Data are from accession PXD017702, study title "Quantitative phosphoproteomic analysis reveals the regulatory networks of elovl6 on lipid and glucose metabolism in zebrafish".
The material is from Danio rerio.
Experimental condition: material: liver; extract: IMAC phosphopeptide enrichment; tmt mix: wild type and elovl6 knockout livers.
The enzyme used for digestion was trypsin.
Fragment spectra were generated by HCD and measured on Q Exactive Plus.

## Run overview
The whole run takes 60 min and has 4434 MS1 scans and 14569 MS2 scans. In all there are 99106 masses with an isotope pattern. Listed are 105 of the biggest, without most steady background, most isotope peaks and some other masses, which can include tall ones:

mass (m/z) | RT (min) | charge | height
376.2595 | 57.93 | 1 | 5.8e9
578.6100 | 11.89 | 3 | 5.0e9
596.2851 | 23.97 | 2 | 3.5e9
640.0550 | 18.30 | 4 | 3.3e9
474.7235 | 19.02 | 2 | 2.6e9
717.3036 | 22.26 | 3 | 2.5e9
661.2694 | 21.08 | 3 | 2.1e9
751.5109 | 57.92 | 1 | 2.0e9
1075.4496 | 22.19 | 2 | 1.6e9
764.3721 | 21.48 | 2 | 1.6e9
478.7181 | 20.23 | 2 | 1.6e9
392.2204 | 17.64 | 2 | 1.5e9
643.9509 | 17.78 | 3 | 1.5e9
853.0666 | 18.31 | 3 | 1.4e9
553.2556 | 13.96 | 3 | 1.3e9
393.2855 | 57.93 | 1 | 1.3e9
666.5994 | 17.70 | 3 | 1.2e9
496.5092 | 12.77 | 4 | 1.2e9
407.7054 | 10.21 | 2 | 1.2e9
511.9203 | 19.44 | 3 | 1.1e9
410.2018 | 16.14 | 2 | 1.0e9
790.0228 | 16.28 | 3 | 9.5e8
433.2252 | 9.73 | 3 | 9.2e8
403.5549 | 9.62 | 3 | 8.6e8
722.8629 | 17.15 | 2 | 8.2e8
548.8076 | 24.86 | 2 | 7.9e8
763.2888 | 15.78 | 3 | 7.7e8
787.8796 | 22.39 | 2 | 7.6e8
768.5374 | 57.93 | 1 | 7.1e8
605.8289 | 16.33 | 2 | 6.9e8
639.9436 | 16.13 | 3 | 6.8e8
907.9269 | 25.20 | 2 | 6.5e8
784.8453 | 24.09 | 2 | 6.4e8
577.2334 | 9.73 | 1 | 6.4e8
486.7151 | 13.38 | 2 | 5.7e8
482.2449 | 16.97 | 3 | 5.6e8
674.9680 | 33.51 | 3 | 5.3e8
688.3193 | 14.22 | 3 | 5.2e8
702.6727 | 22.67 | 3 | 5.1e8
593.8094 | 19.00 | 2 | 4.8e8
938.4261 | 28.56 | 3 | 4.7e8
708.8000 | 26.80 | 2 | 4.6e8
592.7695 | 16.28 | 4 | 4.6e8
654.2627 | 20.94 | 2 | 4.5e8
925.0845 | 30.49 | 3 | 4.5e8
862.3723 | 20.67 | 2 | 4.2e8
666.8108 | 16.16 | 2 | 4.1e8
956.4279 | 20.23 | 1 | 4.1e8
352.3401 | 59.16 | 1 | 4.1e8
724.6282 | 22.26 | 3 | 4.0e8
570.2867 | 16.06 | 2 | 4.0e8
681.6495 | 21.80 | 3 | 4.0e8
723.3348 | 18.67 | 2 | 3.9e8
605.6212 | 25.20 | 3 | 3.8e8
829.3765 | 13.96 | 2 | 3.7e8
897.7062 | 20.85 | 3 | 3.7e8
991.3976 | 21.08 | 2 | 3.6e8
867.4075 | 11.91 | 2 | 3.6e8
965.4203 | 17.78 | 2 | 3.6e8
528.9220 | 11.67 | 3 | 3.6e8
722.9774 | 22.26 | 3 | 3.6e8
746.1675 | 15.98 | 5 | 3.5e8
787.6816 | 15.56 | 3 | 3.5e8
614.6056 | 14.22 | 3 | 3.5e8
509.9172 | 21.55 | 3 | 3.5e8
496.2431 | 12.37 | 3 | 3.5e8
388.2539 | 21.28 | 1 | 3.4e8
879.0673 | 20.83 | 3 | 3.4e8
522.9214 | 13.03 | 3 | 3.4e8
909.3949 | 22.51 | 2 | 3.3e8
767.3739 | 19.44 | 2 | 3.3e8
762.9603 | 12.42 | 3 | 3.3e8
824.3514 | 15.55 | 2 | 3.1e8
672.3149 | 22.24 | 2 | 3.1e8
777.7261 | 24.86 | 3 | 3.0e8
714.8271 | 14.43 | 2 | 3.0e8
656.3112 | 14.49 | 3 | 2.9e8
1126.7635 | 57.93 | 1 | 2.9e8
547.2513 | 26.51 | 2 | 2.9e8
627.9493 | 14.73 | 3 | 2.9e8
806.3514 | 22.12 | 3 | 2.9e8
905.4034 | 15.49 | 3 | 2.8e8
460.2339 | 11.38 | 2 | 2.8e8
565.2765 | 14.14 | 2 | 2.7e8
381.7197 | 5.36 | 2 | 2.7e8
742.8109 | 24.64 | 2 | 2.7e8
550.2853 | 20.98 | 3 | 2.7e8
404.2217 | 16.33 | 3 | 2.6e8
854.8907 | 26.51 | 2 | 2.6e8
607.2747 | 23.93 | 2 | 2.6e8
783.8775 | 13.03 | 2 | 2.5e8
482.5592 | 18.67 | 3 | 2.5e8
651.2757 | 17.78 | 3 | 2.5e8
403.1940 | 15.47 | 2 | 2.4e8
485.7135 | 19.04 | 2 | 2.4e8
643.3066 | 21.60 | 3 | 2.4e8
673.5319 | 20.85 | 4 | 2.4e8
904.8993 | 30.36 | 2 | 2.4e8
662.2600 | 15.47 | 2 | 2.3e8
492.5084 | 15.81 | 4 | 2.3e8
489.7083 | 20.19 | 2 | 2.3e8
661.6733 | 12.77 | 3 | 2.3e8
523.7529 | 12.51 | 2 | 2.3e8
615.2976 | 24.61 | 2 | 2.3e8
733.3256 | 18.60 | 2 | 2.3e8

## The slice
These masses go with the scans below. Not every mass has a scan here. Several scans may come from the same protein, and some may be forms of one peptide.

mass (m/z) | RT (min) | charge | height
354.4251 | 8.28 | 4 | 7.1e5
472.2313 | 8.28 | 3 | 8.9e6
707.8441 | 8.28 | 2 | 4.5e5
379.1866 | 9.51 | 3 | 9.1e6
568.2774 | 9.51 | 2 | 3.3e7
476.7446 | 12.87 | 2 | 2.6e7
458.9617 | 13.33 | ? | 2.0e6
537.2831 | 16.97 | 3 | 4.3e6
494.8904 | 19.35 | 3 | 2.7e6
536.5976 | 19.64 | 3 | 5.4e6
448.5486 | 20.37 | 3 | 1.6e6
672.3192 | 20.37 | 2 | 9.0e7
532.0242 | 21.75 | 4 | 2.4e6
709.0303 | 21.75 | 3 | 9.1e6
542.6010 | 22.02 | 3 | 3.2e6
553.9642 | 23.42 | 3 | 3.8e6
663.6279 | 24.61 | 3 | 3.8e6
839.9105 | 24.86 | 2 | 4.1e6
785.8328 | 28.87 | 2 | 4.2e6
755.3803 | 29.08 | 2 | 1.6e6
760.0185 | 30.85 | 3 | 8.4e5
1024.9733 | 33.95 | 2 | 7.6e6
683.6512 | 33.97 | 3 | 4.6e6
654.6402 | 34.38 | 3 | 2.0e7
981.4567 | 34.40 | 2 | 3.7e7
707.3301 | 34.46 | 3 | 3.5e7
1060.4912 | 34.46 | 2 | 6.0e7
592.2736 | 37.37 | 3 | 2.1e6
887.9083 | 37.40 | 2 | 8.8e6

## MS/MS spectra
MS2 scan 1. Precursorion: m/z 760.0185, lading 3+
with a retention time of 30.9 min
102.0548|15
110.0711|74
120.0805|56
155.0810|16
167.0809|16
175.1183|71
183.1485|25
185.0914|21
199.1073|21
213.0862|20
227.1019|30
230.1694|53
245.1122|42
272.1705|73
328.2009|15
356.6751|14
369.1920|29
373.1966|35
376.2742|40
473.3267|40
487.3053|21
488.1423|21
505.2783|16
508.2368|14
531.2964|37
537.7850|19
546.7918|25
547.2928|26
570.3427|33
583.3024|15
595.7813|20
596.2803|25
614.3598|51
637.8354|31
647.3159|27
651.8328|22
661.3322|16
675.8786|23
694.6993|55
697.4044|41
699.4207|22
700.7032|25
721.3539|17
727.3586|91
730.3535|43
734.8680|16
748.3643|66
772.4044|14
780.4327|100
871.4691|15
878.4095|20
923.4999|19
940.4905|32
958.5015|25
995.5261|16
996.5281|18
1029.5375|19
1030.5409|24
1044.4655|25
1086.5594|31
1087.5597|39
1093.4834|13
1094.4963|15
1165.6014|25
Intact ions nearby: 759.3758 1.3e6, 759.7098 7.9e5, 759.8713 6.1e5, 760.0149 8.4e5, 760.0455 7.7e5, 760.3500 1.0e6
Peaks accounted for: 175.1183 y1 +R | 614.3598 y6 | 878.4095 y8 +PS[Phospho] | 508.2368 y9(2+) +H | 531.2964 b3 +[TMT6plex]-VSD | 772.4044 b6 +GPS | 871.4691 b7 +V | 780.4327 y8-98 | 940.4905 b8-98 | 1165.6014 b10-98 | 651.8328 b11-98(2+) | 727.3586 parent-98(3+) | 110.0711 imm(H) | 230.1694 cleaved tag
What it could be:
* [TMT6plex]-VSDGPSVS[Phospho]PQHPS[Phospho]PTAGLR (98%)

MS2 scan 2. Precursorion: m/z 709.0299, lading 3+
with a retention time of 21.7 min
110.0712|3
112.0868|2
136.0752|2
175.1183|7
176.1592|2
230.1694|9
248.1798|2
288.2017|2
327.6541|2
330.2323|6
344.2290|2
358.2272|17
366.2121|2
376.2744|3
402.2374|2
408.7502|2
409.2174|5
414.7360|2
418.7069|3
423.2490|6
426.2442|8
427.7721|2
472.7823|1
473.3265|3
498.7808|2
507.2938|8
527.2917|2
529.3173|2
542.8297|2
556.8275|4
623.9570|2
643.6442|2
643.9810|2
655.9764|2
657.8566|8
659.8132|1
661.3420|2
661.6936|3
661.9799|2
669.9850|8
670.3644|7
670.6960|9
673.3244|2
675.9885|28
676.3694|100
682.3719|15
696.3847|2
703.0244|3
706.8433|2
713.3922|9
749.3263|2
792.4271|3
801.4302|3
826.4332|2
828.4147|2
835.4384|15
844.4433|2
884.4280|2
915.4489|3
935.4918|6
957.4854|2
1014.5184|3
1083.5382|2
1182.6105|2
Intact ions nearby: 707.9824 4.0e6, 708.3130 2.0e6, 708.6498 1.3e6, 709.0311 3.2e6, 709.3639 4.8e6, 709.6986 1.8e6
Peaks accounted for: 175.1183 y1 +R | 426.2442 y4 +PPG | 527.2917 y5 +T | 713.3922 y7 +SV | 828.4147 y8 +D | 915.4489 y9 +S | 1014.5184 y10 +V | 884.4280 y16(2+) | 358.2272 b1 +[TMT6plex]-Q | 423.2490 b5(2+) | 472.7823 b6(2+) +V | 706.8433 b10(2+) | 409.2174 y4-17 | 1083.5382 y11-98 | 1182.6105 y12-98 | 835.4384 y16-98(2+) | 414.7360 b5-17(2+) | 507.2938 b7-98(2+) | 556.8275 b8-98(2+) | 657.8566 b10-98(2+) | 801.4302 b13-98(2+) | 330.2323 a1 | 676.3694 parent-98(3+) | 703.0244 parent-18(3+) | 110.0712 imm(H) | 112.0868 imm(R-17) | 230.1694 cleaved tag
What it could be:
* [TMT6plex]-QPPHRVS[Phospho]VSDSVTPPGR (99%)

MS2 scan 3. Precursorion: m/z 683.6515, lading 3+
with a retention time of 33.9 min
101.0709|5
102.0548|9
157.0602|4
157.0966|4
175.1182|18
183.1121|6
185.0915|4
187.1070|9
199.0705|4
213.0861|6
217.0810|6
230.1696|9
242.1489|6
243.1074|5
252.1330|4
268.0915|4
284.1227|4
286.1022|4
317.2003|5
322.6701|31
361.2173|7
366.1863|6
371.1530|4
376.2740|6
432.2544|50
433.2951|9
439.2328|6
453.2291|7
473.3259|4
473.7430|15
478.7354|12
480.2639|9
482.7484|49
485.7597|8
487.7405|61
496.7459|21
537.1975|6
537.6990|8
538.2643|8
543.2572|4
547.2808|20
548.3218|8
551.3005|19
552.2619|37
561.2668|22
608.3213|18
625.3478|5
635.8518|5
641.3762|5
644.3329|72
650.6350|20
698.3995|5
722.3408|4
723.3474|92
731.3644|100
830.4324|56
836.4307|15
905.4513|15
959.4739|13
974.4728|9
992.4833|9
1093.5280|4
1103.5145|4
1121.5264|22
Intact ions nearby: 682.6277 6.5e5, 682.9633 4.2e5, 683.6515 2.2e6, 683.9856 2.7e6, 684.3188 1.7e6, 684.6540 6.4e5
Peaks accounted for: 175.1182 y1 +R | 361.2173 y3 +SV | 432.2544 y4 +A | 547.2808 y5 +D | 644.3329 y6 +P | 322.6701 y6(2+) | 731.3644 y7 +S | 366.1863 y7(2+) | 830.4324 y8 +V | 959.4739 y9 +E | 317.2003 b1 +[TMT6plex]-S | 480.2639 b2 +Y | 551.3005 b3 +A | 608.3213 b4 +G | 723.3474 b5 +D | 836.4307 b6 +L | 905.4513 b7-98 | 992.4833 b8-98 | 1121.5264 b9-98 | 157.0966 internal SP-28 | 185.0915 internal SP | 187.1070 internal VS | 199.0705 internal SE-18 | 213.0861 internal PD | 217.0810 internal SE | 284.1227 internal PDA | 371.1530 internal SPDA | 102.0548 imm(E) | 230.1696 cleaved tag
What it could be:
* [TMT6plex]-SYAGDLS[Phospho]SEVSPDASVR (85%)
* [TMT6plex]-SYAGDLSS[Phospho]EVSPDASVR (15%)

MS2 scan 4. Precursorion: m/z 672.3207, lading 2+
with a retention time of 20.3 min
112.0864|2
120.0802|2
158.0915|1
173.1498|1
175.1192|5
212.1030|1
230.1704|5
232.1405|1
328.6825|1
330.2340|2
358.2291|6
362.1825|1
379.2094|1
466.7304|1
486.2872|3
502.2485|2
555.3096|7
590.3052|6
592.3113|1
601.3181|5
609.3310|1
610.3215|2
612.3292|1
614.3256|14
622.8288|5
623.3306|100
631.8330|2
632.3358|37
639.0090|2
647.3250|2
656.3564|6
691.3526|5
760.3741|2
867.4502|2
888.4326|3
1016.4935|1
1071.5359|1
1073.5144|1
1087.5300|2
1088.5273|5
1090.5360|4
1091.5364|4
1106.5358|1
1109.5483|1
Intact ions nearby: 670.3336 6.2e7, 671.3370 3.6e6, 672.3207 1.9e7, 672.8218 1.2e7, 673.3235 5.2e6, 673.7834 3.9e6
Peaks accounted for: 175.1192 y1 +R | 232.1405 y2 +G | 379.2094 y3 +F | 590.3052 y5 +PN | 691.3526 y6 +T | 358.2291 b1 +[TMT6plex]-Q | 486.2872 b2 +Q | 158.0915 y1-17 | 362.1825 y3-17 | 760.3741 y7-98 | 888.4326 y8-98 | 555.3096 b3-98 | 656.3564 b4-98 | 867.4502 b6-98 | 1071.5359 b8-98 | 330.2340 a1 | 623.3306 parent-98(2+) | 212.1030 internal PN | 112.0864 imm(R-17) | 120.0802 imm(F) | 230.1704 cleaved tag
What it could be:
* [TMT6plex]-QQS[Phospho]TPNFGR (98%)

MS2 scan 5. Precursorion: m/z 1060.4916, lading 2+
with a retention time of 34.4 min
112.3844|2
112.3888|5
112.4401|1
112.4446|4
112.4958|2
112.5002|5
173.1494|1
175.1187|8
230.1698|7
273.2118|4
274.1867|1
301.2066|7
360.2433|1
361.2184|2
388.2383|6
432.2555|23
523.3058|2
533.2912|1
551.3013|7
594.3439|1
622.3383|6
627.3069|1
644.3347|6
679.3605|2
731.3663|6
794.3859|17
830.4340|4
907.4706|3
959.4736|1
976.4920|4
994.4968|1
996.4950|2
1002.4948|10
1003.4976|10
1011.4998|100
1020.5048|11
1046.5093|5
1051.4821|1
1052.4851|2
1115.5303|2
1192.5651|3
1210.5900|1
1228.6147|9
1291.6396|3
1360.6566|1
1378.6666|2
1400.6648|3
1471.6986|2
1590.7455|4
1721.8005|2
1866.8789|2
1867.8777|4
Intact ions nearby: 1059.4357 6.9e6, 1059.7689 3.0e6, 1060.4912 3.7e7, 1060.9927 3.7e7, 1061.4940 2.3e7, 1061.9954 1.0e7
Against scan 3, the neutral mass is about 71.04 Da heavier. Recurring here: scan 3's y1, y3, y4, y6, y7, y8 and y9. Shifted by that mass: scan 3's b1 to 388.2383 (b2 here), b2 to 551.3013 (b3 here), b3 to 622.3383 (b4 here), b4 to 679.3605 (b5 here), b5 to 794.3859 (b6 here).
Peaks accounted for: 175.1187 y1 +R | 274.1867 y2 +V | 361.2184 y3 +S | 432.2555 y4 +A | 644.3347 y6 +PD | 731.3663 y7 +S | 830.4340 y8 +V | 959.4736 y9 +E | 1046.5093 y10 +S | 301.2066 b1 +[TMT6plex]-A | 388.2383 b2 +S | 551.3013 b3 +Y | 622.3383 b4 +A | 679.3605 b5 +G | 794.3859 b6 +D | 907.4706 b7 +L | 627.3069 y6-17 | 1115.5303 y11-98 | 1228.6147 y12-98 | 1400.6648 y14-98 | 1471.6986 y15-98 | 1721.8005 y17-98 | 533.2912 b3-18 | 976.4920 b8-98 | 1192.5651 b10-98 | 1291.6396 b11-98 | 1378.6666 b12-98 | 1590.7455 b14-98 | 273.2118 a1 | 360.2433 a2 | 523.3058 a3 | 594.3439 a4 | 1011.4998 parent-98(2+) | 1051.4821 parent-18(2+) | 230.1698 cleaved tag
What it could be:
* [TMT6plex]-ASYAGDLS[Phospho]SEVSPDASVR (85%)
* [TMT6plex]-ASYAGDLSS[Phospho]EVSPDASVR (15%)

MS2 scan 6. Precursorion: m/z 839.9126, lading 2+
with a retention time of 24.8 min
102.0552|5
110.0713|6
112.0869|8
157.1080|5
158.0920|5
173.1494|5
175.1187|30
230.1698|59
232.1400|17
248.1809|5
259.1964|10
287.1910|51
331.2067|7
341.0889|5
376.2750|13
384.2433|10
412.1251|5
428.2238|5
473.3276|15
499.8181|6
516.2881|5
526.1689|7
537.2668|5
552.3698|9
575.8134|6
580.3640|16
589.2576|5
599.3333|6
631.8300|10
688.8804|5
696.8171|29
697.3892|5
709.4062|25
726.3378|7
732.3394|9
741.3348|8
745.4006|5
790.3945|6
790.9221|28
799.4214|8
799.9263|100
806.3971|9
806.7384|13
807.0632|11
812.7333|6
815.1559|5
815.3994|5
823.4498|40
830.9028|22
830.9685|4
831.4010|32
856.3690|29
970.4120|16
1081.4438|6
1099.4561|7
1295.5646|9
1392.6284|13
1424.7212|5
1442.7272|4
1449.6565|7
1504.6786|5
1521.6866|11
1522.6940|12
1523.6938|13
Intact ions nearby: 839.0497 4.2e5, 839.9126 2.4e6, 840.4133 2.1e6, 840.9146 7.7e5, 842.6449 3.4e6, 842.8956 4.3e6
Peaks accounted for: 175.1187 y1 +R | 232.1400 y2 +G | 331.2067 y3 +V | 516.2881 y5 +AN | 856.3690 y7 +PY[Phospho] | 970.4120 y8 +N | 1099.4561 y9 +E | 1295.5646 y11 +PV | 1392.6284 y12 +P | 696.8171 y12(2+) | 287.1910 b1 +[TMT6plex]-G | 384.2433 b2 +P | 580.3640 b4 +PV | 709.4062 b5 +E | 823.4498 b6 +N | 157.1080 y1-18 | 158.0920 y1-17 | 428.2238 y4-17 | 1081.4438 y9-18 | 259.1964 a1 | 552.3698 a4 | 790.9221 parent-98(2+) | 830.9028 parent-18(2+) | 831.4010 parent-17(2+) | 341.0889 internal PY[Phospho] | 412.1251 internal PY[Phospho]A | 526.1689 internal NPY[Phospho]A | 537.2668 internal PPVEN | 102.0552 imm(E) | 112.0869 imm(R-17) | 230.1698 cleaved tag
What it could be:
* [TMT6plex]-GPPVENPY[Phospho]ANVGR (99%)

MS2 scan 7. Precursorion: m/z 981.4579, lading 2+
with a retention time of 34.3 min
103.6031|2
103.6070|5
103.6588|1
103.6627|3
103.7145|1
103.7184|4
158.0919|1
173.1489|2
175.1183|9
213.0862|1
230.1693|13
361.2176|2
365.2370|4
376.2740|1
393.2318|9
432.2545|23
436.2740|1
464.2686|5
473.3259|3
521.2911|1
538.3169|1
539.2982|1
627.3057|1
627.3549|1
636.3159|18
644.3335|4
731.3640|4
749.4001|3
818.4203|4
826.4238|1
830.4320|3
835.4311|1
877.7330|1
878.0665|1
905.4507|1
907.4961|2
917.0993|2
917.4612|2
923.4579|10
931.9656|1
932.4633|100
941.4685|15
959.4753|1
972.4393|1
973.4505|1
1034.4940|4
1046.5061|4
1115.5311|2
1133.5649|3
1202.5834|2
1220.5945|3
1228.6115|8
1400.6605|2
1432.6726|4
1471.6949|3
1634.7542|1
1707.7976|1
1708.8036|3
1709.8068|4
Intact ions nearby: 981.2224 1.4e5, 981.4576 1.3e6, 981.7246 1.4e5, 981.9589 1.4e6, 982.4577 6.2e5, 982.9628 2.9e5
Relative to scan 3, the neutral mass is about 87.03 Da lighter. Shared peaks include scan 3's y1, y3, y4, y6, y7, y8 and y9. Moved by the same mass: that scan's b2 to 393.2318 (b1 here), b3 to 464.2686 (b2 here), b4 to 521.2911 (b3 here), b5 to 636.3159 (b4 here), b6 to 749.4001 (b5 here).
Peaks accounted for: 175.1183 y1 +R | 361.2176 y3 +SV | 432.2545 y4 +A | 644.3335 y6 +PD | 731.3640 y7 +S | 830.4320 y8 +V | 959.4753 y9 +E | 1046.5061 y10 +S | 393.2318 b1 +[TMT6plex]-Y | 464.2686 b2 +A | 521.2911 b3 +G | 636.3159 b4 +D | 749.4001 b5 +L | 158.0919 y1-17 | 627.3057 y6-17 | 941.4685 y9-18 | 1115.5311 y11-98 | 1228.6115 y12-98 | 1400.6605 y14-98 | 1471.6949 y15-98 | 818.4203 b6-98 | 905.4507 b7-98 | 1034.4940 b8-98 | 1133.5649 b9-98 | 1220.5945 b10-98 | 1432.6726 b12-98 | 365.2370 a1 | 436.2740 a2 | 932.4633 parent-98(2+) | 972.4393 parent-18(2+) | 213.0862 internal PD | 230.1693 cleaved tag
What it could be:
* [TMT6plex]-YAGDLS[Phospho]SEVSPDASVR (98%)

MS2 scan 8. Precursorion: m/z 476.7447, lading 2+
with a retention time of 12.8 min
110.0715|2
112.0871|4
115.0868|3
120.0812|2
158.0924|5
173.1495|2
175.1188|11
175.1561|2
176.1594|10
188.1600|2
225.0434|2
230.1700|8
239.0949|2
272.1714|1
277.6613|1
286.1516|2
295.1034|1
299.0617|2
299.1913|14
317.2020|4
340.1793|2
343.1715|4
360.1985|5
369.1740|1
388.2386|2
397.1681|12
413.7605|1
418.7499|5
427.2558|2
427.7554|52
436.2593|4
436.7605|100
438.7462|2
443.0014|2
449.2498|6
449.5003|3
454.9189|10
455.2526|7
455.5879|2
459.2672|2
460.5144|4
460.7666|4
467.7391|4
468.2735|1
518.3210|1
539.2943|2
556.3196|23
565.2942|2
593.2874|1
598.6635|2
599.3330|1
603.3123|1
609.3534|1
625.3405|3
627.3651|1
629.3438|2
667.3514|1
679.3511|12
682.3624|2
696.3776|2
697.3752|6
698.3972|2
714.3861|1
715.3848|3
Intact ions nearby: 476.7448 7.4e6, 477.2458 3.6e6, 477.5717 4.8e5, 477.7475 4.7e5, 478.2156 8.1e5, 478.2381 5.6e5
Peaks accounted for: 175.1188 y1 +R | 360.1985 y4 +GGA | 459.2672 y5 +V | 556.3196 y6 +P | 397.1681 b1 +[TMT6plex]-S[Phospho] | 593.2874 b3 +PV | 158.0924 y1-17 | 286.1516 y3-17 | 343.1715 y4-17 | 539.2943 y6-17 | 609.3534 b5-98 | 369.1740 a1 | 565.2942 a3 | 427.7554 parent-98(2+) | 467.7391 parent-18(2+) | 112.0871 imm(R-17) | 230.1700 cleaved tag
What it could be:
* [TMT6plex]-S[Phospho]PVGGAR (99%)

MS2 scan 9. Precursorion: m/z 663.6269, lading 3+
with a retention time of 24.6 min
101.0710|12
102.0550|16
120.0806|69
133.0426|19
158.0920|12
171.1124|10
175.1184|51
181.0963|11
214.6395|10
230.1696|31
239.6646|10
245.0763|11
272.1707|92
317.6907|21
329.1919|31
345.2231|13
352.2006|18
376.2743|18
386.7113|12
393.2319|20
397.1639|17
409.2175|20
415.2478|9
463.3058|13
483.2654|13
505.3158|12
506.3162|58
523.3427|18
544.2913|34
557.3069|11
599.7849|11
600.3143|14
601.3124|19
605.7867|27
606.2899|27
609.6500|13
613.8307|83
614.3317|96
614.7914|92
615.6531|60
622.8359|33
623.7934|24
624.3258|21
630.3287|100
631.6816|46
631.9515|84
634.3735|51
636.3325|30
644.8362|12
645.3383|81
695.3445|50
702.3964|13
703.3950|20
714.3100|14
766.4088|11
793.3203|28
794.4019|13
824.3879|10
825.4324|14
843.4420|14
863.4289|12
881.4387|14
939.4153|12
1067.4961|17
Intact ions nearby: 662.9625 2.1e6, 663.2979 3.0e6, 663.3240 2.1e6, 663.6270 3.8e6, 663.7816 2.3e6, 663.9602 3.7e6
Peaks accounted for: 175.1184 y1 +R | 272.1707 y2 +P | 793.3203 y6 | 397.1639 y6(2+) | 393.2319 b1 +[TMT6plex]-Y | 506.3162 b2 +I | 634.3735 b3 +Q | 794.4019 b4 +C[Carbamidomethyl] | 881.4387 b5 +S | 1067.4961 b7 +AD | 158.0920 y1-17 | 483.2654 y4-98 | 695.3445 y6-98 | 824.3879 y7-98 | 939.4153 y8-98 | 863.4289 b5-18 | 766.4088 a4 | 101.0710 imm(Q) | 102.0550 imm(E) | 133.0426 imm(C(cam)) | 230.1696 cleaved tag
What it could be:
* [TMT6plex]-YIQC[Carbamidomethyl]SADEPDQT[Phospho]PR (99%)

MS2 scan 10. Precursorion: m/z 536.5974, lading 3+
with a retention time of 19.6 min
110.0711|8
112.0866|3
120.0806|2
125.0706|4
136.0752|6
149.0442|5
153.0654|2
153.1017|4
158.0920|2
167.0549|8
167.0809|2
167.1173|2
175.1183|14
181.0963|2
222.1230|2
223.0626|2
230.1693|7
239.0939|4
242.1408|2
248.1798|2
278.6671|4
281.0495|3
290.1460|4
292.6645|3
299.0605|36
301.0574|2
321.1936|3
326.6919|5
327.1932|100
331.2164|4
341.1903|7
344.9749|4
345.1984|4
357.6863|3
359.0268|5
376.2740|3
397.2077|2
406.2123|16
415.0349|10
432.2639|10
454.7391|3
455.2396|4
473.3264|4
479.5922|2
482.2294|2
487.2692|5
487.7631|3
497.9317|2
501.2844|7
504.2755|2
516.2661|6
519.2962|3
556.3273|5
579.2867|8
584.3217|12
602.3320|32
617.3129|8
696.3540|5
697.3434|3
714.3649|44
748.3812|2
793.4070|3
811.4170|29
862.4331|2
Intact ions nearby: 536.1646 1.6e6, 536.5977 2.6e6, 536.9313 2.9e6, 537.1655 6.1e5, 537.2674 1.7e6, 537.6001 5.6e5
Peaks accounted for: 175.1183 y1 +R | 516.2661 y4 +GFH | 617.3129 y5 +T | 714.3649 y6 +P | 357.6863 y6(2+) | 811.4170 y7 +P | 406.2123 y7(2+) | 454.7391 y8(2+) +P | 331.2164 b1 +[TMT6plex]-T | 432.2639 b2 +T | 519.2962 b3 +S | 158.0920 y1-17 | 696.3540 y6-18 | 697.3434 y6-17 | 793.4070 y7-18 | 397.2077 y7-18(2+) | 501.2844 b3-18 | 602.3320 b4-98 | 110.0711 imm(H) | 112.0866 imm(R-17) | 120.0806 imm(F) | 230.1693 cleaved tag | 455.2396 y8(2+) isotope
What it could be:
* [TMT6plex]-TTST[Phospho]PPPTGFHR (90%)
* [TMT6plex]-TTS[Phospho]TPPPTGFHR (10%)

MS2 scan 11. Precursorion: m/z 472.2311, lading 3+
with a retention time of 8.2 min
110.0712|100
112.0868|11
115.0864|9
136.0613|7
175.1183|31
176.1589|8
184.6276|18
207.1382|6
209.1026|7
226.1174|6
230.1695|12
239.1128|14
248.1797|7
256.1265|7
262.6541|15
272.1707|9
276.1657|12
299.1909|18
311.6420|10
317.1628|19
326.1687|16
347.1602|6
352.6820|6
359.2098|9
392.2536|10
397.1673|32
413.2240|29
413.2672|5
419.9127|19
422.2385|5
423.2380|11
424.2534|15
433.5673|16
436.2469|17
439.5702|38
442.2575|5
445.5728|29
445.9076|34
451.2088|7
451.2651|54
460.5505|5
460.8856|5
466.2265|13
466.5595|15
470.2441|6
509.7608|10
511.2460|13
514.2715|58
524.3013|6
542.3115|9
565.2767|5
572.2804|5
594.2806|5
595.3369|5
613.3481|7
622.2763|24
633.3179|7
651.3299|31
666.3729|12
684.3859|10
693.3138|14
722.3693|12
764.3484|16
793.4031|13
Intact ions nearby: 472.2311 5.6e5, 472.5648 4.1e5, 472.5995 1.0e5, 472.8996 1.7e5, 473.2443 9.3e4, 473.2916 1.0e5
Peaks accounted for: 175.1183 y1 +R | 276.1657 y2 +T | 413.2240 y3 +H | 514.2715 y4 +T | 651.3299 y5 +H | 326.1687 y5(2+) | 722.3693 y6 +A | 793.4031 y7 +A | 509.7608 y9(2+) +PQ | 397.1673 b1 +[TMT6plex]-S[Phospho] | 622.2763 b3 +PQ | 693.3138 b4 +A | 764.3484 b5 +A | 451.2088 b6(2+) +H | 633.3179 y5-18 | 317.1628 y5-18(2+) | 352.6820 y6-18(2+) | 524.3013 b3-98 | 595.3369 b4-98 | 666.3729 b5-98 | 594.2806 a3 | 439.5702 parent-98(3+) | 466.2265 parent-18(3+) | 209.1026 internal AH | 226.1174 internal PQ | 239.1128 internal HT | 110.0712 imm(H) | 112.0868 imm(R-17) | 230.1695 cleaved tag | 466.5595 parent-18(3+) isotope
What it could be:
* [TMT6plex]-S[Phospho]PQAAHTHTR (99%)

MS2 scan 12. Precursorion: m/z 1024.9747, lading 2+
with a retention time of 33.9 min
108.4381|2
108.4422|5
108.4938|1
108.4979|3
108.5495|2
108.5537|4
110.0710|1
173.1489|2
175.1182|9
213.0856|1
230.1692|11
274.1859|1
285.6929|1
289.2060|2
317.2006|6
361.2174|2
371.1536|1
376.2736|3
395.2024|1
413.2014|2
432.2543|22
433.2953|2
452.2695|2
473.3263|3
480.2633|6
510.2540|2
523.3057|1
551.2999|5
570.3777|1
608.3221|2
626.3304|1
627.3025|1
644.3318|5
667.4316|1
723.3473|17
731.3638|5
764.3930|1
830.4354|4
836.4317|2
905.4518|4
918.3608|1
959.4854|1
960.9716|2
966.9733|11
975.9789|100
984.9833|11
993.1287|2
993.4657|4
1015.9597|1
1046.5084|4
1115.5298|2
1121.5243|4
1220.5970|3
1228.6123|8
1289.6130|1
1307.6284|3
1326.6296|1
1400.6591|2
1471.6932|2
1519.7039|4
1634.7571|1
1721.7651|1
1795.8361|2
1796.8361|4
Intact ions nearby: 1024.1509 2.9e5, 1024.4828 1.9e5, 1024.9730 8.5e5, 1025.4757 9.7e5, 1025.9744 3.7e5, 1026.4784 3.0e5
Same neutral mass as scan 3, in a different charge state and at about the same time. The peaks in common include that scan's b5, b6, y1, y3, y4, y6, y7 and y8.
Peaks accounted for: 175.1182 y1 +R | 274.1859 y2 +V | 361.2174 y3 +S | 432.2543 y4 +A | 644.3318 y6 +PD | 731.3638 y7 +S | 830.4354 y8 +V | 1046.5084 y10 +SE | 317.2006 b1 +[TMT6plex]-S | 480.2633 b2 +Y | 551.2999 b3 +A | 608.3221 b4 +G | 723.3473 b5 +D | 836.4317 b6 +L | 627.3025 y6-17 | 1115.5298 y11-98 | 1228.6123 y12-98 | 1400.6591 y14-98 | 1471.6932 y15-98 | 1634.7571 y16-98 | 905.4518 b7-98 | 1121.5243 b9-98 | 1220.5970 b10-98 | 1307.6284 b11-98 | 1519.7039 b13-98 | 289.2060 a1 | 452.2695 a2 | 523.3057 a3 | 975.9789 parent-98(2+) | 1015.9597 parent-18(2+) | 213.0856 internal PD | 371.1536 internal SPDA | 413.2014 internal EVSP | 230.1692 cleaved tag
What it could be:
* [TMT6plex]-SYAGDLS[Phospho]SEVSPDASVR (98%)

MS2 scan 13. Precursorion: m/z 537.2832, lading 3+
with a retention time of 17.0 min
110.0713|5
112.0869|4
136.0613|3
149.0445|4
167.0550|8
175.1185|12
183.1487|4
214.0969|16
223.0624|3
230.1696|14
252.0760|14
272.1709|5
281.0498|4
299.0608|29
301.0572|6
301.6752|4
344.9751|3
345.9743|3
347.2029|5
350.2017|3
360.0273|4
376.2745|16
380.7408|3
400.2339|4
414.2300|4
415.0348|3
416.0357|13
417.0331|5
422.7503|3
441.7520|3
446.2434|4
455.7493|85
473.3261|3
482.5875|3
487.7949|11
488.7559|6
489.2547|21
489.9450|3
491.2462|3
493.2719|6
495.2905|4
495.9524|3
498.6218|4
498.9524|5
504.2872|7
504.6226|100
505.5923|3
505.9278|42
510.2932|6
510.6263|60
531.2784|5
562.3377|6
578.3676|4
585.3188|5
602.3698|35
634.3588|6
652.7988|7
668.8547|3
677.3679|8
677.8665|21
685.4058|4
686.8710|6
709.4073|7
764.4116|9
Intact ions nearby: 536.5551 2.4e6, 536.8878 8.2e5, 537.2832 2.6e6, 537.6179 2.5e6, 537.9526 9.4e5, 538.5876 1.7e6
Peaks accounted for: 376.2745 y1 +K[TMT6plex] | 602.3698 y3 +PE | 446.2434 b2 +[TMT6plex]-TD | 301.6752 b3(2+) +R | 350.2017 b4(2+) +P | 414.2300 b5(2+) +Q | 685.4058 y4-98 | 585.3188 b3-17 | 455.7493 b6-98(2+) | 504.6226 parent-98(3+) | 531.2784 parent-18(3+) | 112.0869 imm(R-17) | 230.1696 cleaved tag
What it could be:
* [TMT6plex]-TDRPQT[Phospho]PEK[TMT6plex] (99%)

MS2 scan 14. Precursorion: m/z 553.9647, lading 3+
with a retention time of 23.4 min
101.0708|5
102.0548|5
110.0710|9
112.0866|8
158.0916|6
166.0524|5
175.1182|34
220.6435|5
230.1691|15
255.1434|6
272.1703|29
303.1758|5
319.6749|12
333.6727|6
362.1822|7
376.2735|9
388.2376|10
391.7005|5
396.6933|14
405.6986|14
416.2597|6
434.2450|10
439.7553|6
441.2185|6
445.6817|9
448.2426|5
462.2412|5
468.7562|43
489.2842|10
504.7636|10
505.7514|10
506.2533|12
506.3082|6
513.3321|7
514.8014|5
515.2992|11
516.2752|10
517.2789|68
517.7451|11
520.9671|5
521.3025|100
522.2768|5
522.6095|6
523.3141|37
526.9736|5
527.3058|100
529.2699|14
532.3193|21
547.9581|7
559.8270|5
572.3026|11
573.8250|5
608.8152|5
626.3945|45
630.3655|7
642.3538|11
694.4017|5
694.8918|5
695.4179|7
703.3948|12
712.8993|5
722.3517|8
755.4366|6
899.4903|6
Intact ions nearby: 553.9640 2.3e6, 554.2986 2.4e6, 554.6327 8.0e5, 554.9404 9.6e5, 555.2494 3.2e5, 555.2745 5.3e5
Peaks accounted for: 175.1182 y1 +R | 303.1758 y2 +Q | 416.2597 y3 +L | 626.3945 y5 +PL | 572.3026 y9(2+) | 388.2376 b2 +[TMT6plex]-SA | 517.2789 b3 +E | 434.2450 b6(2+) +PPR | 517.7451 b7(2+) +S[Phospho] | 158.0916 y1-17 | 695.4179 y6-98 | 523.3141 y9-98(2+) | 468.7562 b7-98(2+) | 573.8250 b9-98(2+) | 630.3655 b10-98(2+) | 694.4017 b11-98(2+) | 489.2842 a3 | 521.3025 parent-98(3+) | 547.9581 parent-18(3+) | 101.0708 imm(Q) | 102.0548 imm(E) | 112.0866 imm(R-17) | 230.1691 cleaved tag
What it could be:
* [TMT6plex]-SAEPPRS[Phospho]PLLQR (99%)

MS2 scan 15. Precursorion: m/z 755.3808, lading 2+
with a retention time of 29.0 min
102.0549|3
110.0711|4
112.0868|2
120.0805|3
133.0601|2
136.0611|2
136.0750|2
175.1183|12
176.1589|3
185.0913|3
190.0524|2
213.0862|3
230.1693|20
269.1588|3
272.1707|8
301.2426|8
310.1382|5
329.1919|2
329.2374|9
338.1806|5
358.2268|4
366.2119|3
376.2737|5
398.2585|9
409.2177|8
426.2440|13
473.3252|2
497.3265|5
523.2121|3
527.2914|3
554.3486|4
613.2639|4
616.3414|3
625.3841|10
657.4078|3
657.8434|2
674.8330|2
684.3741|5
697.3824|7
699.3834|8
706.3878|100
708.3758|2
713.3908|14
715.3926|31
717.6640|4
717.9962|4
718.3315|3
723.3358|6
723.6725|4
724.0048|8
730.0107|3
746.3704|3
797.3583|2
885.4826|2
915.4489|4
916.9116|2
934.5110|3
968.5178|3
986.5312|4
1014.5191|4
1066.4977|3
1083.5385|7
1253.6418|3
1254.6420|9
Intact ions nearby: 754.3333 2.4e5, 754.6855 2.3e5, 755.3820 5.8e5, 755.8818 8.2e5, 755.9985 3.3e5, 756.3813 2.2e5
Compared with scan 2, the neutral mass is about 615.32 Da lighter. Recurring here: that scan's y1, y4, y5, y7, y9 and y10.
Peaks accounted for: 175.1183 y1 +R | 329.1919 y3 +PG | 426.2440 y4 +P | 527.2914 y5 +T | 713.3908 y7 +SV | 915.4489 y9 +SD | 1014.5191 y10 +V | 329.2374 b1 +[TMT6plex]-V | 797.3583 b5 | 409.2177 y4-17 | 1083.5385 y11-98 | 398.2585 b2-98 | 497.3265 b3-98 | 699.3834 b5-98 | 885.4826 b7-98 | 986.5312 b8-98 | 1066.4977 b8-18 | 301.2426 a1 | 706.3878 parent-98(2+) | 746.3704 parent-18(2+) | 112.0868 imm(R-17) | 230.1693 cleaved tag
What it could be:
* [TMT6plex]-VS[Phospho]VSDSVTPPGR (99%)

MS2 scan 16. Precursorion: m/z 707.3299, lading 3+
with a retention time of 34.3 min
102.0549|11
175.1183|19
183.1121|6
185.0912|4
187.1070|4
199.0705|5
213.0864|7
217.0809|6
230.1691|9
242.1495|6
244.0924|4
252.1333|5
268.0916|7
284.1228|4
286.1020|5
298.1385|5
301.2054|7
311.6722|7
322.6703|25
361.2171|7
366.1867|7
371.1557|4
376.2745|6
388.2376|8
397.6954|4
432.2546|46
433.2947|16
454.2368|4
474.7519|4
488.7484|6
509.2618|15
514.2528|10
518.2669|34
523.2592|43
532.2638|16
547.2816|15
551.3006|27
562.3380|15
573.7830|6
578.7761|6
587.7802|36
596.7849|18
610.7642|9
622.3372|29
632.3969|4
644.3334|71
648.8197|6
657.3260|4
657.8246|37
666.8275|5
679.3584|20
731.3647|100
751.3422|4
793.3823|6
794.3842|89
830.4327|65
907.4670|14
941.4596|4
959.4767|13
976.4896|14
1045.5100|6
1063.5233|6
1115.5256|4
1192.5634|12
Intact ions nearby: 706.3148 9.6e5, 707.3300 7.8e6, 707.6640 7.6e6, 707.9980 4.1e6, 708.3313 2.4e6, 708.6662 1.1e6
The same neutral mass as scan 5, in a different charge state and at about the same time. Shared peaks include that scan's b7, y1, y3, y4, y6, y7, y8 and y9.
Peaks accounted for: 175.1183 y1 +R | 361.2171 y3 +SV | 432.2546 y4 +A | 547.2816 y5 +D | 644.3334 y6 +P | 322.6703 y6(2+) | 731.3647 y7 +S | 366.1867 y7(2+) | 830.4327 y8 +V | 959.4767 y9 +E | 301.2054 b1 +[TMT6plex]-A | 388.2376 b2 +S | 551.3006 b3 +Y | 622.3372 b4 +A | 679.3584 b5 +G | 794.3842 b6 +D | 907.4670 b7 +L | 941.4596 y9-18 | 1115.5256 y11-98 | 976.4896 b8-98 | 1063.5233 b9-98 | 1192.5634 b10-98 | 185.0912 internal SP | 187.1070 internal VS | 199.0705 internal SE-18 | 213.0864 internal PD | 217.0809 internal SE | 244.0924 internal AGD | 284.1228 internal PDA | 371.1557 internal SPDA | 102.0549 imm(E) | 230.1691 cleaved tag
What it could be:
* [TMT6plex]-ASYAGDLS[Phospho]SEVSPDASVR (70%)
* [TMT6plex]-ASYAGDLSS[Phospho]EVSPDASVR (25%)

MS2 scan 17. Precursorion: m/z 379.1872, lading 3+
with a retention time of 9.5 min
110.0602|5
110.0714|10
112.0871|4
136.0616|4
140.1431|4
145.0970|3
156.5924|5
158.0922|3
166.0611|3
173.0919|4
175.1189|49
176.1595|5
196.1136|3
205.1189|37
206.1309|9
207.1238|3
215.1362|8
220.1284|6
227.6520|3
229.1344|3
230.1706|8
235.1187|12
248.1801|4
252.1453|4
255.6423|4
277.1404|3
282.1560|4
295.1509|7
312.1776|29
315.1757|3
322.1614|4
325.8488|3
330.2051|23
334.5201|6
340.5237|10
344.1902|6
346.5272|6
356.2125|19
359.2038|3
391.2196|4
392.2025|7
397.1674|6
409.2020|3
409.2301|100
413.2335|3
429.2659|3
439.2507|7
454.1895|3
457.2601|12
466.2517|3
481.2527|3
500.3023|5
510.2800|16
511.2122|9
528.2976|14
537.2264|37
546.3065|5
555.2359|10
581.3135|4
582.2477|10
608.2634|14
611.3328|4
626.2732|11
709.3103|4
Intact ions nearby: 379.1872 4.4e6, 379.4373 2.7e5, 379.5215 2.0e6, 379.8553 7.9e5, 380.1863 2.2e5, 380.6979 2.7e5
Peaks accounted for: 175.1189 y1 +R | 312.1776 y2 +H | 156.5924 y2(2+) | 409.2301 y3 +P | 205.1189 y3(2+) | 510.2800 y4 +T | 255.6423 y4(2+) | 581.3135 y5 +A | 397.1674 b1 +[TMT6plex]-S[Phospho] | 454.1895 b2 +G | 555.2359 b3 +T | 626.2732 b4 +A | 158.0922 y1-17 | 295.1509 y2-17 | 391.2196 y3-18 | 392.2025 y3-17 | 282.1560 y5-18(2+) | 356.2125 b2-98 | 457.2601 b3-98 | 537.2264 b3-18 | 528.2976 b4-98 | 608.2634 b4-18 | 709.3103 b5-18 | 346.5272 parent-98(3+) | 145.0970 internal TA-28 | 173.0919 internal TA | 207.1238 internal PH-28 | 235.1187 internal PH | 110.0714 imm(H) | 112.0871 imm(R-17) | 230.1706 cleaved tag
What it could be:
* [TMT6plex]-S[Phospho]GTATPHR (99%)

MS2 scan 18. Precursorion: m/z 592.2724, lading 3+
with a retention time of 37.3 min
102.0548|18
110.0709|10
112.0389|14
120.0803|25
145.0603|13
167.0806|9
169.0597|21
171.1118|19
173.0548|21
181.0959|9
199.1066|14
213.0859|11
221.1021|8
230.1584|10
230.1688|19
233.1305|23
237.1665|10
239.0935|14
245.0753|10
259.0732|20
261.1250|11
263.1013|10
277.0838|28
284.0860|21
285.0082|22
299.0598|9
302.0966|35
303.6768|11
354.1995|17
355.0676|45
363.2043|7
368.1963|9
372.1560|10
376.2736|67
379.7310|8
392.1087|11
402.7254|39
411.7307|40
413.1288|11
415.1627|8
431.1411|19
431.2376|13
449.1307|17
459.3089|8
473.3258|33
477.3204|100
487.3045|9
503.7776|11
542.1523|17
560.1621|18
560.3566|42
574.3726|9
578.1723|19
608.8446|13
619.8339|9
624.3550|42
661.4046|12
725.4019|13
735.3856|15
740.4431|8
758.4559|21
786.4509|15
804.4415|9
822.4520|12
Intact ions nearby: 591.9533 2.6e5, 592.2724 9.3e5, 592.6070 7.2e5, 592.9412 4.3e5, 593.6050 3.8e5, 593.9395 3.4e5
Peaks accounted for: 376.2736 y1 +K[TMT6plex] | 477.3204 y2 +T | 624.3550 y3 +M[Oxidation] | 725.4019 y4 +T | 363.2043 y4(2+) | 822.4520 y5 +P | 411.7307 y5(2+) | 302.0966 b3 +[Acetyl]-SGD | 431.1411 b4 +E | 578.1723 b5 +M[Oxidation] | 459.3089 y2-18 | 230.1584 y2-18(2+) | 560.3566 y3-64 | 303.6768 y3-18(2+) | 661.4046 y4-64 | 354.1995 y4-18(2+) | 758.4559 y5-64 | 804.4415 y5-18 | 379.7310 y5-64(2+) | 402.7254 y5-18(2+) | 169.0597 b2-18 | 284.0860 b3-18 | 413.1288 b4-18 | 560.1621 b5-18 | 102.0548 a1 | 145.0603 internal GD-28 | 171.1118 internal PT-28 | 173.0548 internal GD | 181.0959 internal PT-18 | 199.1066 internal PT | 213.0859 internal DP | 233.1305 internal M[Oxidation]I-28 | 245.0753 internal DE | 259.0732 internal EM[Oxidation]-18 | 261.1250 internal M[Oxidation]I | 263.1013 internal FD | 277.0838 internal EM[Oxidation] | 392.1087 internal DEM[Oxidation] | 449.1307 internal GDEM[Oxidation] | 120.0803 imm(F) | 230.1688 cleaved tag
What it could be:
* [Acetyl]-SGDEM[Oxidation]IFDPTM[Oxidation]TK[TMT6plex] (99%)

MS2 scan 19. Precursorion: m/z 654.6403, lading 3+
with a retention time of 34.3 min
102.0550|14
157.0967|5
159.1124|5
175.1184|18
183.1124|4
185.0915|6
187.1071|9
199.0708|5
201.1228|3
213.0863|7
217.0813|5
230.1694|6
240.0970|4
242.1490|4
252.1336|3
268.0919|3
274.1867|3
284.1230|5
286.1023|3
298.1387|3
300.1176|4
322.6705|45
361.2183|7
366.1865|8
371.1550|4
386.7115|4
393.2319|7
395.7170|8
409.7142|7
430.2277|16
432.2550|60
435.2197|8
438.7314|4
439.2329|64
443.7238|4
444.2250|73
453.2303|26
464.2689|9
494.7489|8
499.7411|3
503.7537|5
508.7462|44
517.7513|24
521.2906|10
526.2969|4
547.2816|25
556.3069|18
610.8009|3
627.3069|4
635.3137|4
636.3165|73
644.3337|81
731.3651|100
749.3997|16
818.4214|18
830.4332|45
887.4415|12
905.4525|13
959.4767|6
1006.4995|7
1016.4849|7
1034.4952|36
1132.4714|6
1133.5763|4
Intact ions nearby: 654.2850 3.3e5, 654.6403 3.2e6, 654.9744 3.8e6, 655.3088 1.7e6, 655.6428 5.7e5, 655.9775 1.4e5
The same neutral mass as scan 7, at another charge and at about the same time. Recurring here: scan 7's b5, y1, y3, y4, y6, y7, y8 and y9.
Peaks accounted for: 175.1184 y1 +R | 274.1867 y2 +V | 361.2183 y3 +S | 432.2550 y4 +A | 547.2816 y5 +D | 644.3337 y6 +P | 322.6705 y6(2+) | 731.3651 y7 +S | 366.1865 y7(2+) | 830.4332 y8 +V | 959.4767 y9 +E | 393.2319 b1 +[TMT6plex]-Y | 464.2689 b2 +A | 521.2906 b3 +G | 636.3165 b4 +D | 749.3997 b5 +L | 1132.4714 b8 +S[Phospho]SE | 627.3069 y6-17 | 818.4214 b6-98 | 905.4525 b7-98 | 1034.4952 b8-98 | 157.0967 internal SP-28 | 159.1124 internal VS-28 | 185.0915 internal SP | 187.1071 internal VS | 199.0708 internal SE-18 | 213.0863 internal PD | 217.0813 internal SE | 284.1230 internal PDA | 300.1176 internal SPD | 371.1550 internal SPDA | 102.0550 imm(E) | 230.1694 cleaved tag
What it could be:
* [TMT6plex]-YAGDLS[Phospho]SEVSPDASVR (90%)
* [TMT6plex]-YAGDLSS[Phospho]EVSPDASVR (10%)

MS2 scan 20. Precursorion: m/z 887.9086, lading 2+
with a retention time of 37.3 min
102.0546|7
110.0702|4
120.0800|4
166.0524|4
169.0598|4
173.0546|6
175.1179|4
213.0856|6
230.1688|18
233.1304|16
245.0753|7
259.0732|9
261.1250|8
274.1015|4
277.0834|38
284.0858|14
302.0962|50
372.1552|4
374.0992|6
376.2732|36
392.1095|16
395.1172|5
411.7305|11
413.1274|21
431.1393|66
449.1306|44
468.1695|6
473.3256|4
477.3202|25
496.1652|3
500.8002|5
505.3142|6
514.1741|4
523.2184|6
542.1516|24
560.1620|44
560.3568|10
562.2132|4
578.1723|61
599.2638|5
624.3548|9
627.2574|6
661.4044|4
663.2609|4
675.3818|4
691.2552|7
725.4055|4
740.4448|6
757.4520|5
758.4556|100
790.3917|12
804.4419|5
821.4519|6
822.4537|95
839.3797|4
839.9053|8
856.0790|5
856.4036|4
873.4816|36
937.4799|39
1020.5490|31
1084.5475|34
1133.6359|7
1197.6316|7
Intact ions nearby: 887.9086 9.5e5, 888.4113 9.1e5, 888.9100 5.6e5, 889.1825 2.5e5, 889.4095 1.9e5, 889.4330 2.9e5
Same neutral mass as scan 18, in a different charge state and at about the same time. Shared peaks include that scan's b3, b4, b5, y1, y2, y3, y4 and y5.
Peaks accounted for: 376.2732 y1 +K[TMT6plex] | 477.3202 y2 +T | 624.3548 y3 +M[Oxidation] | 725.4055 y4 +T | 822.4537 y5 +P | 937.4799 y6 +D | 1084.5475 y7 +F | 1197.6316 y8 +I | 302.0962 b3 +[Acetyl]-SGD | 431.1393 b4 +E | 578.1723 b5 +M[Oxidation] | 691.2552 b6 +I | 560.3568 y3-64 | 661.4044 y4-64 | 758.4556 y5-64 | 804.4419 y5-18 | 873.4816 y6-64 | 1020.5490 y7-64 | 1133.6359 y8-64 | 169.0598 b2-18 | 284.0858 b3-18 | 413.1274 b4-18 | 514.1741 b5-64 | 560.1620 b5-18 | 627.2574 b6-64 | 102.0546 a1 | 274.1015 a3 | 663.2609 a6 | 173.0546 internal GD | 213.0856 internal DP | 233.1304 internal M[Oxidation]I-28 | 245.0753 internal DE | 259.0732 internal EM[Oxidation]-18 | 261.1250 internal M[Oxidation]I | 277.0834 internal EM[Oxidation] | 374.0992 internal DEM[Oxidation]-18 | 392.1095 internal DEM[Oxidation] | 449.1306 internal GDEM[Oxidation] | 523.2184 internal M[Oxidation]IFD | 120.0800 imm(F) | 230.1688 cleaved tag
What it could be:
* [Acetyl]-SGDEM[Oxidation]IFDPTM[Oxidation]TK[TMT6plex] (99%)

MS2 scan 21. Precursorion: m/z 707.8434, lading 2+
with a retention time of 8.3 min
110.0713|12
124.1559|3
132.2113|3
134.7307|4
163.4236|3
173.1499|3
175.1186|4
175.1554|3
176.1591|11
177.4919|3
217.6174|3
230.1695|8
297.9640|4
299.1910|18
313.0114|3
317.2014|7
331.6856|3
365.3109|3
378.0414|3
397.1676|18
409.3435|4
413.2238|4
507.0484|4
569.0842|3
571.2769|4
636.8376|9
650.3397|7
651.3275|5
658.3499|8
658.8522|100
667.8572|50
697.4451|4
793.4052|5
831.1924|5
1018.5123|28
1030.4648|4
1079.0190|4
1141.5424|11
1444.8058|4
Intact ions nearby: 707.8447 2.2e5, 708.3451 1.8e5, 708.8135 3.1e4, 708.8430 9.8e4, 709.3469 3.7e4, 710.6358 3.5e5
The same neutral mass as scan 11, in a different charge state and at about the same time. Shared peaks include scan 11's b1, y1, y3, y5 and y7.
Peaks accounted for: 175.1186 y1 +R | 413.2238 y3 +HT | 651.3275 y5 +HT | 793.4052 y7 +AA | 1018.5123 y9 +PQ | 397.1676 b1 +[TMT6plex]-S[Phospho] | 658.8522 parent-98(2+) | 110.0713 imm(H) | 230.1695 cleaved tag
What it could be:
* [TMT6plex]-S[Phospho]PQAAHTHTR (98%)

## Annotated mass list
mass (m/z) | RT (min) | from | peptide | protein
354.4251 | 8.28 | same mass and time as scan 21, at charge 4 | [TMT6plex]-S[Phospho]PQAAHTHTR | shank3b
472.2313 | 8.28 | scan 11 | [TMT6plex]-S[Phospho]PQAAHTHTR | shank3b
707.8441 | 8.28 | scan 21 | [TMT6plex]-S[Phospho]PQAAHTHTR | shank3b
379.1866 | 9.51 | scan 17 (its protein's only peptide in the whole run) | [TMT6plex]-S[Phospho]GTATPHR | prkaa1 (rests on one peptide)
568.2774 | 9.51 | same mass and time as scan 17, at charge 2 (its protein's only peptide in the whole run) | [TMT6plex]-S[Phospho]GTATPHR | prkaa1 (rests on one peptide)
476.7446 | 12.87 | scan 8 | [TMT6plex]-S[Phospho]PVGGAR | shank3b
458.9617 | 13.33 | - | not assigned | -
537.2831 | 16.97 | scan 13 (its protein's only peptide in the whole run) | [TMT6plex]-TDRPQT[Phospho]PEK[TMT6plex] | nhsl1b (rests on one peptide)
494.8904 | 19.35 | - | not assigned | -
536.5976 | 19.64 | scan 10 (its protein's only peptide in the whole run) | [TMT6plex]-TTST[Phospho]PPPTGFHR (site uncertain) | blnk (rests on one peptide)
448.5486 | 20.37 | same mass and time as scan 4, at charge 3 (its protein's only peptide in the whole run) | [TMT6plex]-QQS[Phospho]TPNFGR | ampd3b (rests on one peptide)
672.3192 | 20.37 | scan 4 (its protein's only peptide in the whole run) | [TMT6plex]-QQS[Phospho]TPNFGR | ampd3b (rests on one peptide)
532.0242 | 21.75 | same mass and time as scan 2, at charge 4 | [TMT6plex]-QPPHRVS[Phospho]VSDSVTPPGR | arhgef1
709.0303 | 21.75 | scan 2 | [TMT6plex]-QPPHRVS[Phospho]VSDSVTPPGR | arhgef1
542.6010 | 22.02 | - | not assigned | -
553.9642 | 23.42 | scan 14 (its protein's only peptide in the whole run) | [TMT6plex]-SAEPPRS[Phospho]PLLQR | mast1b (rests on one peptide)
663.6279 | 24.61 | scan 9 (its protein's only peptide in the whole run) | [TMT6plex]-YIQC[Carbamidomethyl]SADEPDQT[Phospho]PR | znf335 (rests on one peptide)
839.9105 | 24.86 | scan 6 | [TMT6plex]-GPPVENPY[Phospho]ANVGR | shank3b
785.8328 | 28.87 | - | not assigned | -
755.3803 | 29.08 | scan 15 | [TMT6plex]-VS[Phospho]VSDSVTPPGR | arhgef1
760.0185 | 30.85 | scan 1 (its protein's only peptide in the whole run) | [TMT6plex]-VSDGPSVS[Phospho]PQHPS[Phospho]PTAGLR | phf11 (rests on one peptide)
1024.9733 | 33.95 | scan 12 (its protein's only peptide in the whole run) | [TMT6plex]-SYAGDLS[Phospho]SEVSPDASVR | vtg5 (rests on one peptide)
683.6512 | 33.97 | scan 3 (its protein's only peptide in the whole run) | [TMT6plex]-SYAGDLS[Phospho]SEVSPDASVR (site uncertain) | vtg5 (rests on one peptide)
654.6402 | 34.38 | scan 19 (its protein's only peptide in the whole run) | [TMT6plex]-YAGDLS[Phospho]SEVSPDASVR (site uncertain) | vtg5 (rests on one peptide)
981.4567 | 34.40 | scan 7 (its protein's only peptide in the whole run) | [TMT6plex]-YAGDLS[Phospho]SEVSPDASVR | vtg5 (rests on one peptide)
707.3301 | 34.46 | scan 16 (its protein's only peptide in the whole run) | [TMT6plex]-ASYAGDLS[Phospho]SEVSPDASVR (site uncertain) | vtg5 (rests on one peptide)
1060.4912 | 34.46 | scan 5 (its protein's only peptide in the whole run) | [TMT6plex]-ASYAGDLS[Phospho]SEVSPDASVR (site uncertain) | vtg5 (rests on one peptide)
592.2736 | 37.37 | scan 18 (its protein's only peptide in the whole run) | [Acetyl]-SGDEM[Oxidation]IFDPTM[Oxidation]TK[TMT6plex] | eif2s2 (rests on one peptide)
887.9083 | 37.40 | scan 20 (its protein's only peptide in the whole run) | [Acetyl]-SGDEM[Oxidation]IFDPTM[Oxidation]TK[TMT6plex] | eif2s2 (rests on one peptide)

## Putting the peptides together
- Scans 2 and 15: 2 peptides of Rho guanine nucleotide exchange factor 1 isoform X1 (arhgef1, A0A8M9P7X5). These scans cover residues 310-326 of its 1082 residues.
- Scans 3, 5, 7, 12, 16 and 19: 3 peptides of Vitellogenin 5 precursor (vtg5, A0A8M1N6R0). These scans cover residues 944-961 of its 1358 residues.
- Scans 6, 8, 11 and 21: 3 peptides of SH3 and multiple ankyrin repeat domains protein 3 isoform X1 (shank3b, A0AC58J9H9). These scans cover residues 451-460, 952-964 and 1439-1445 of its 1643 residues.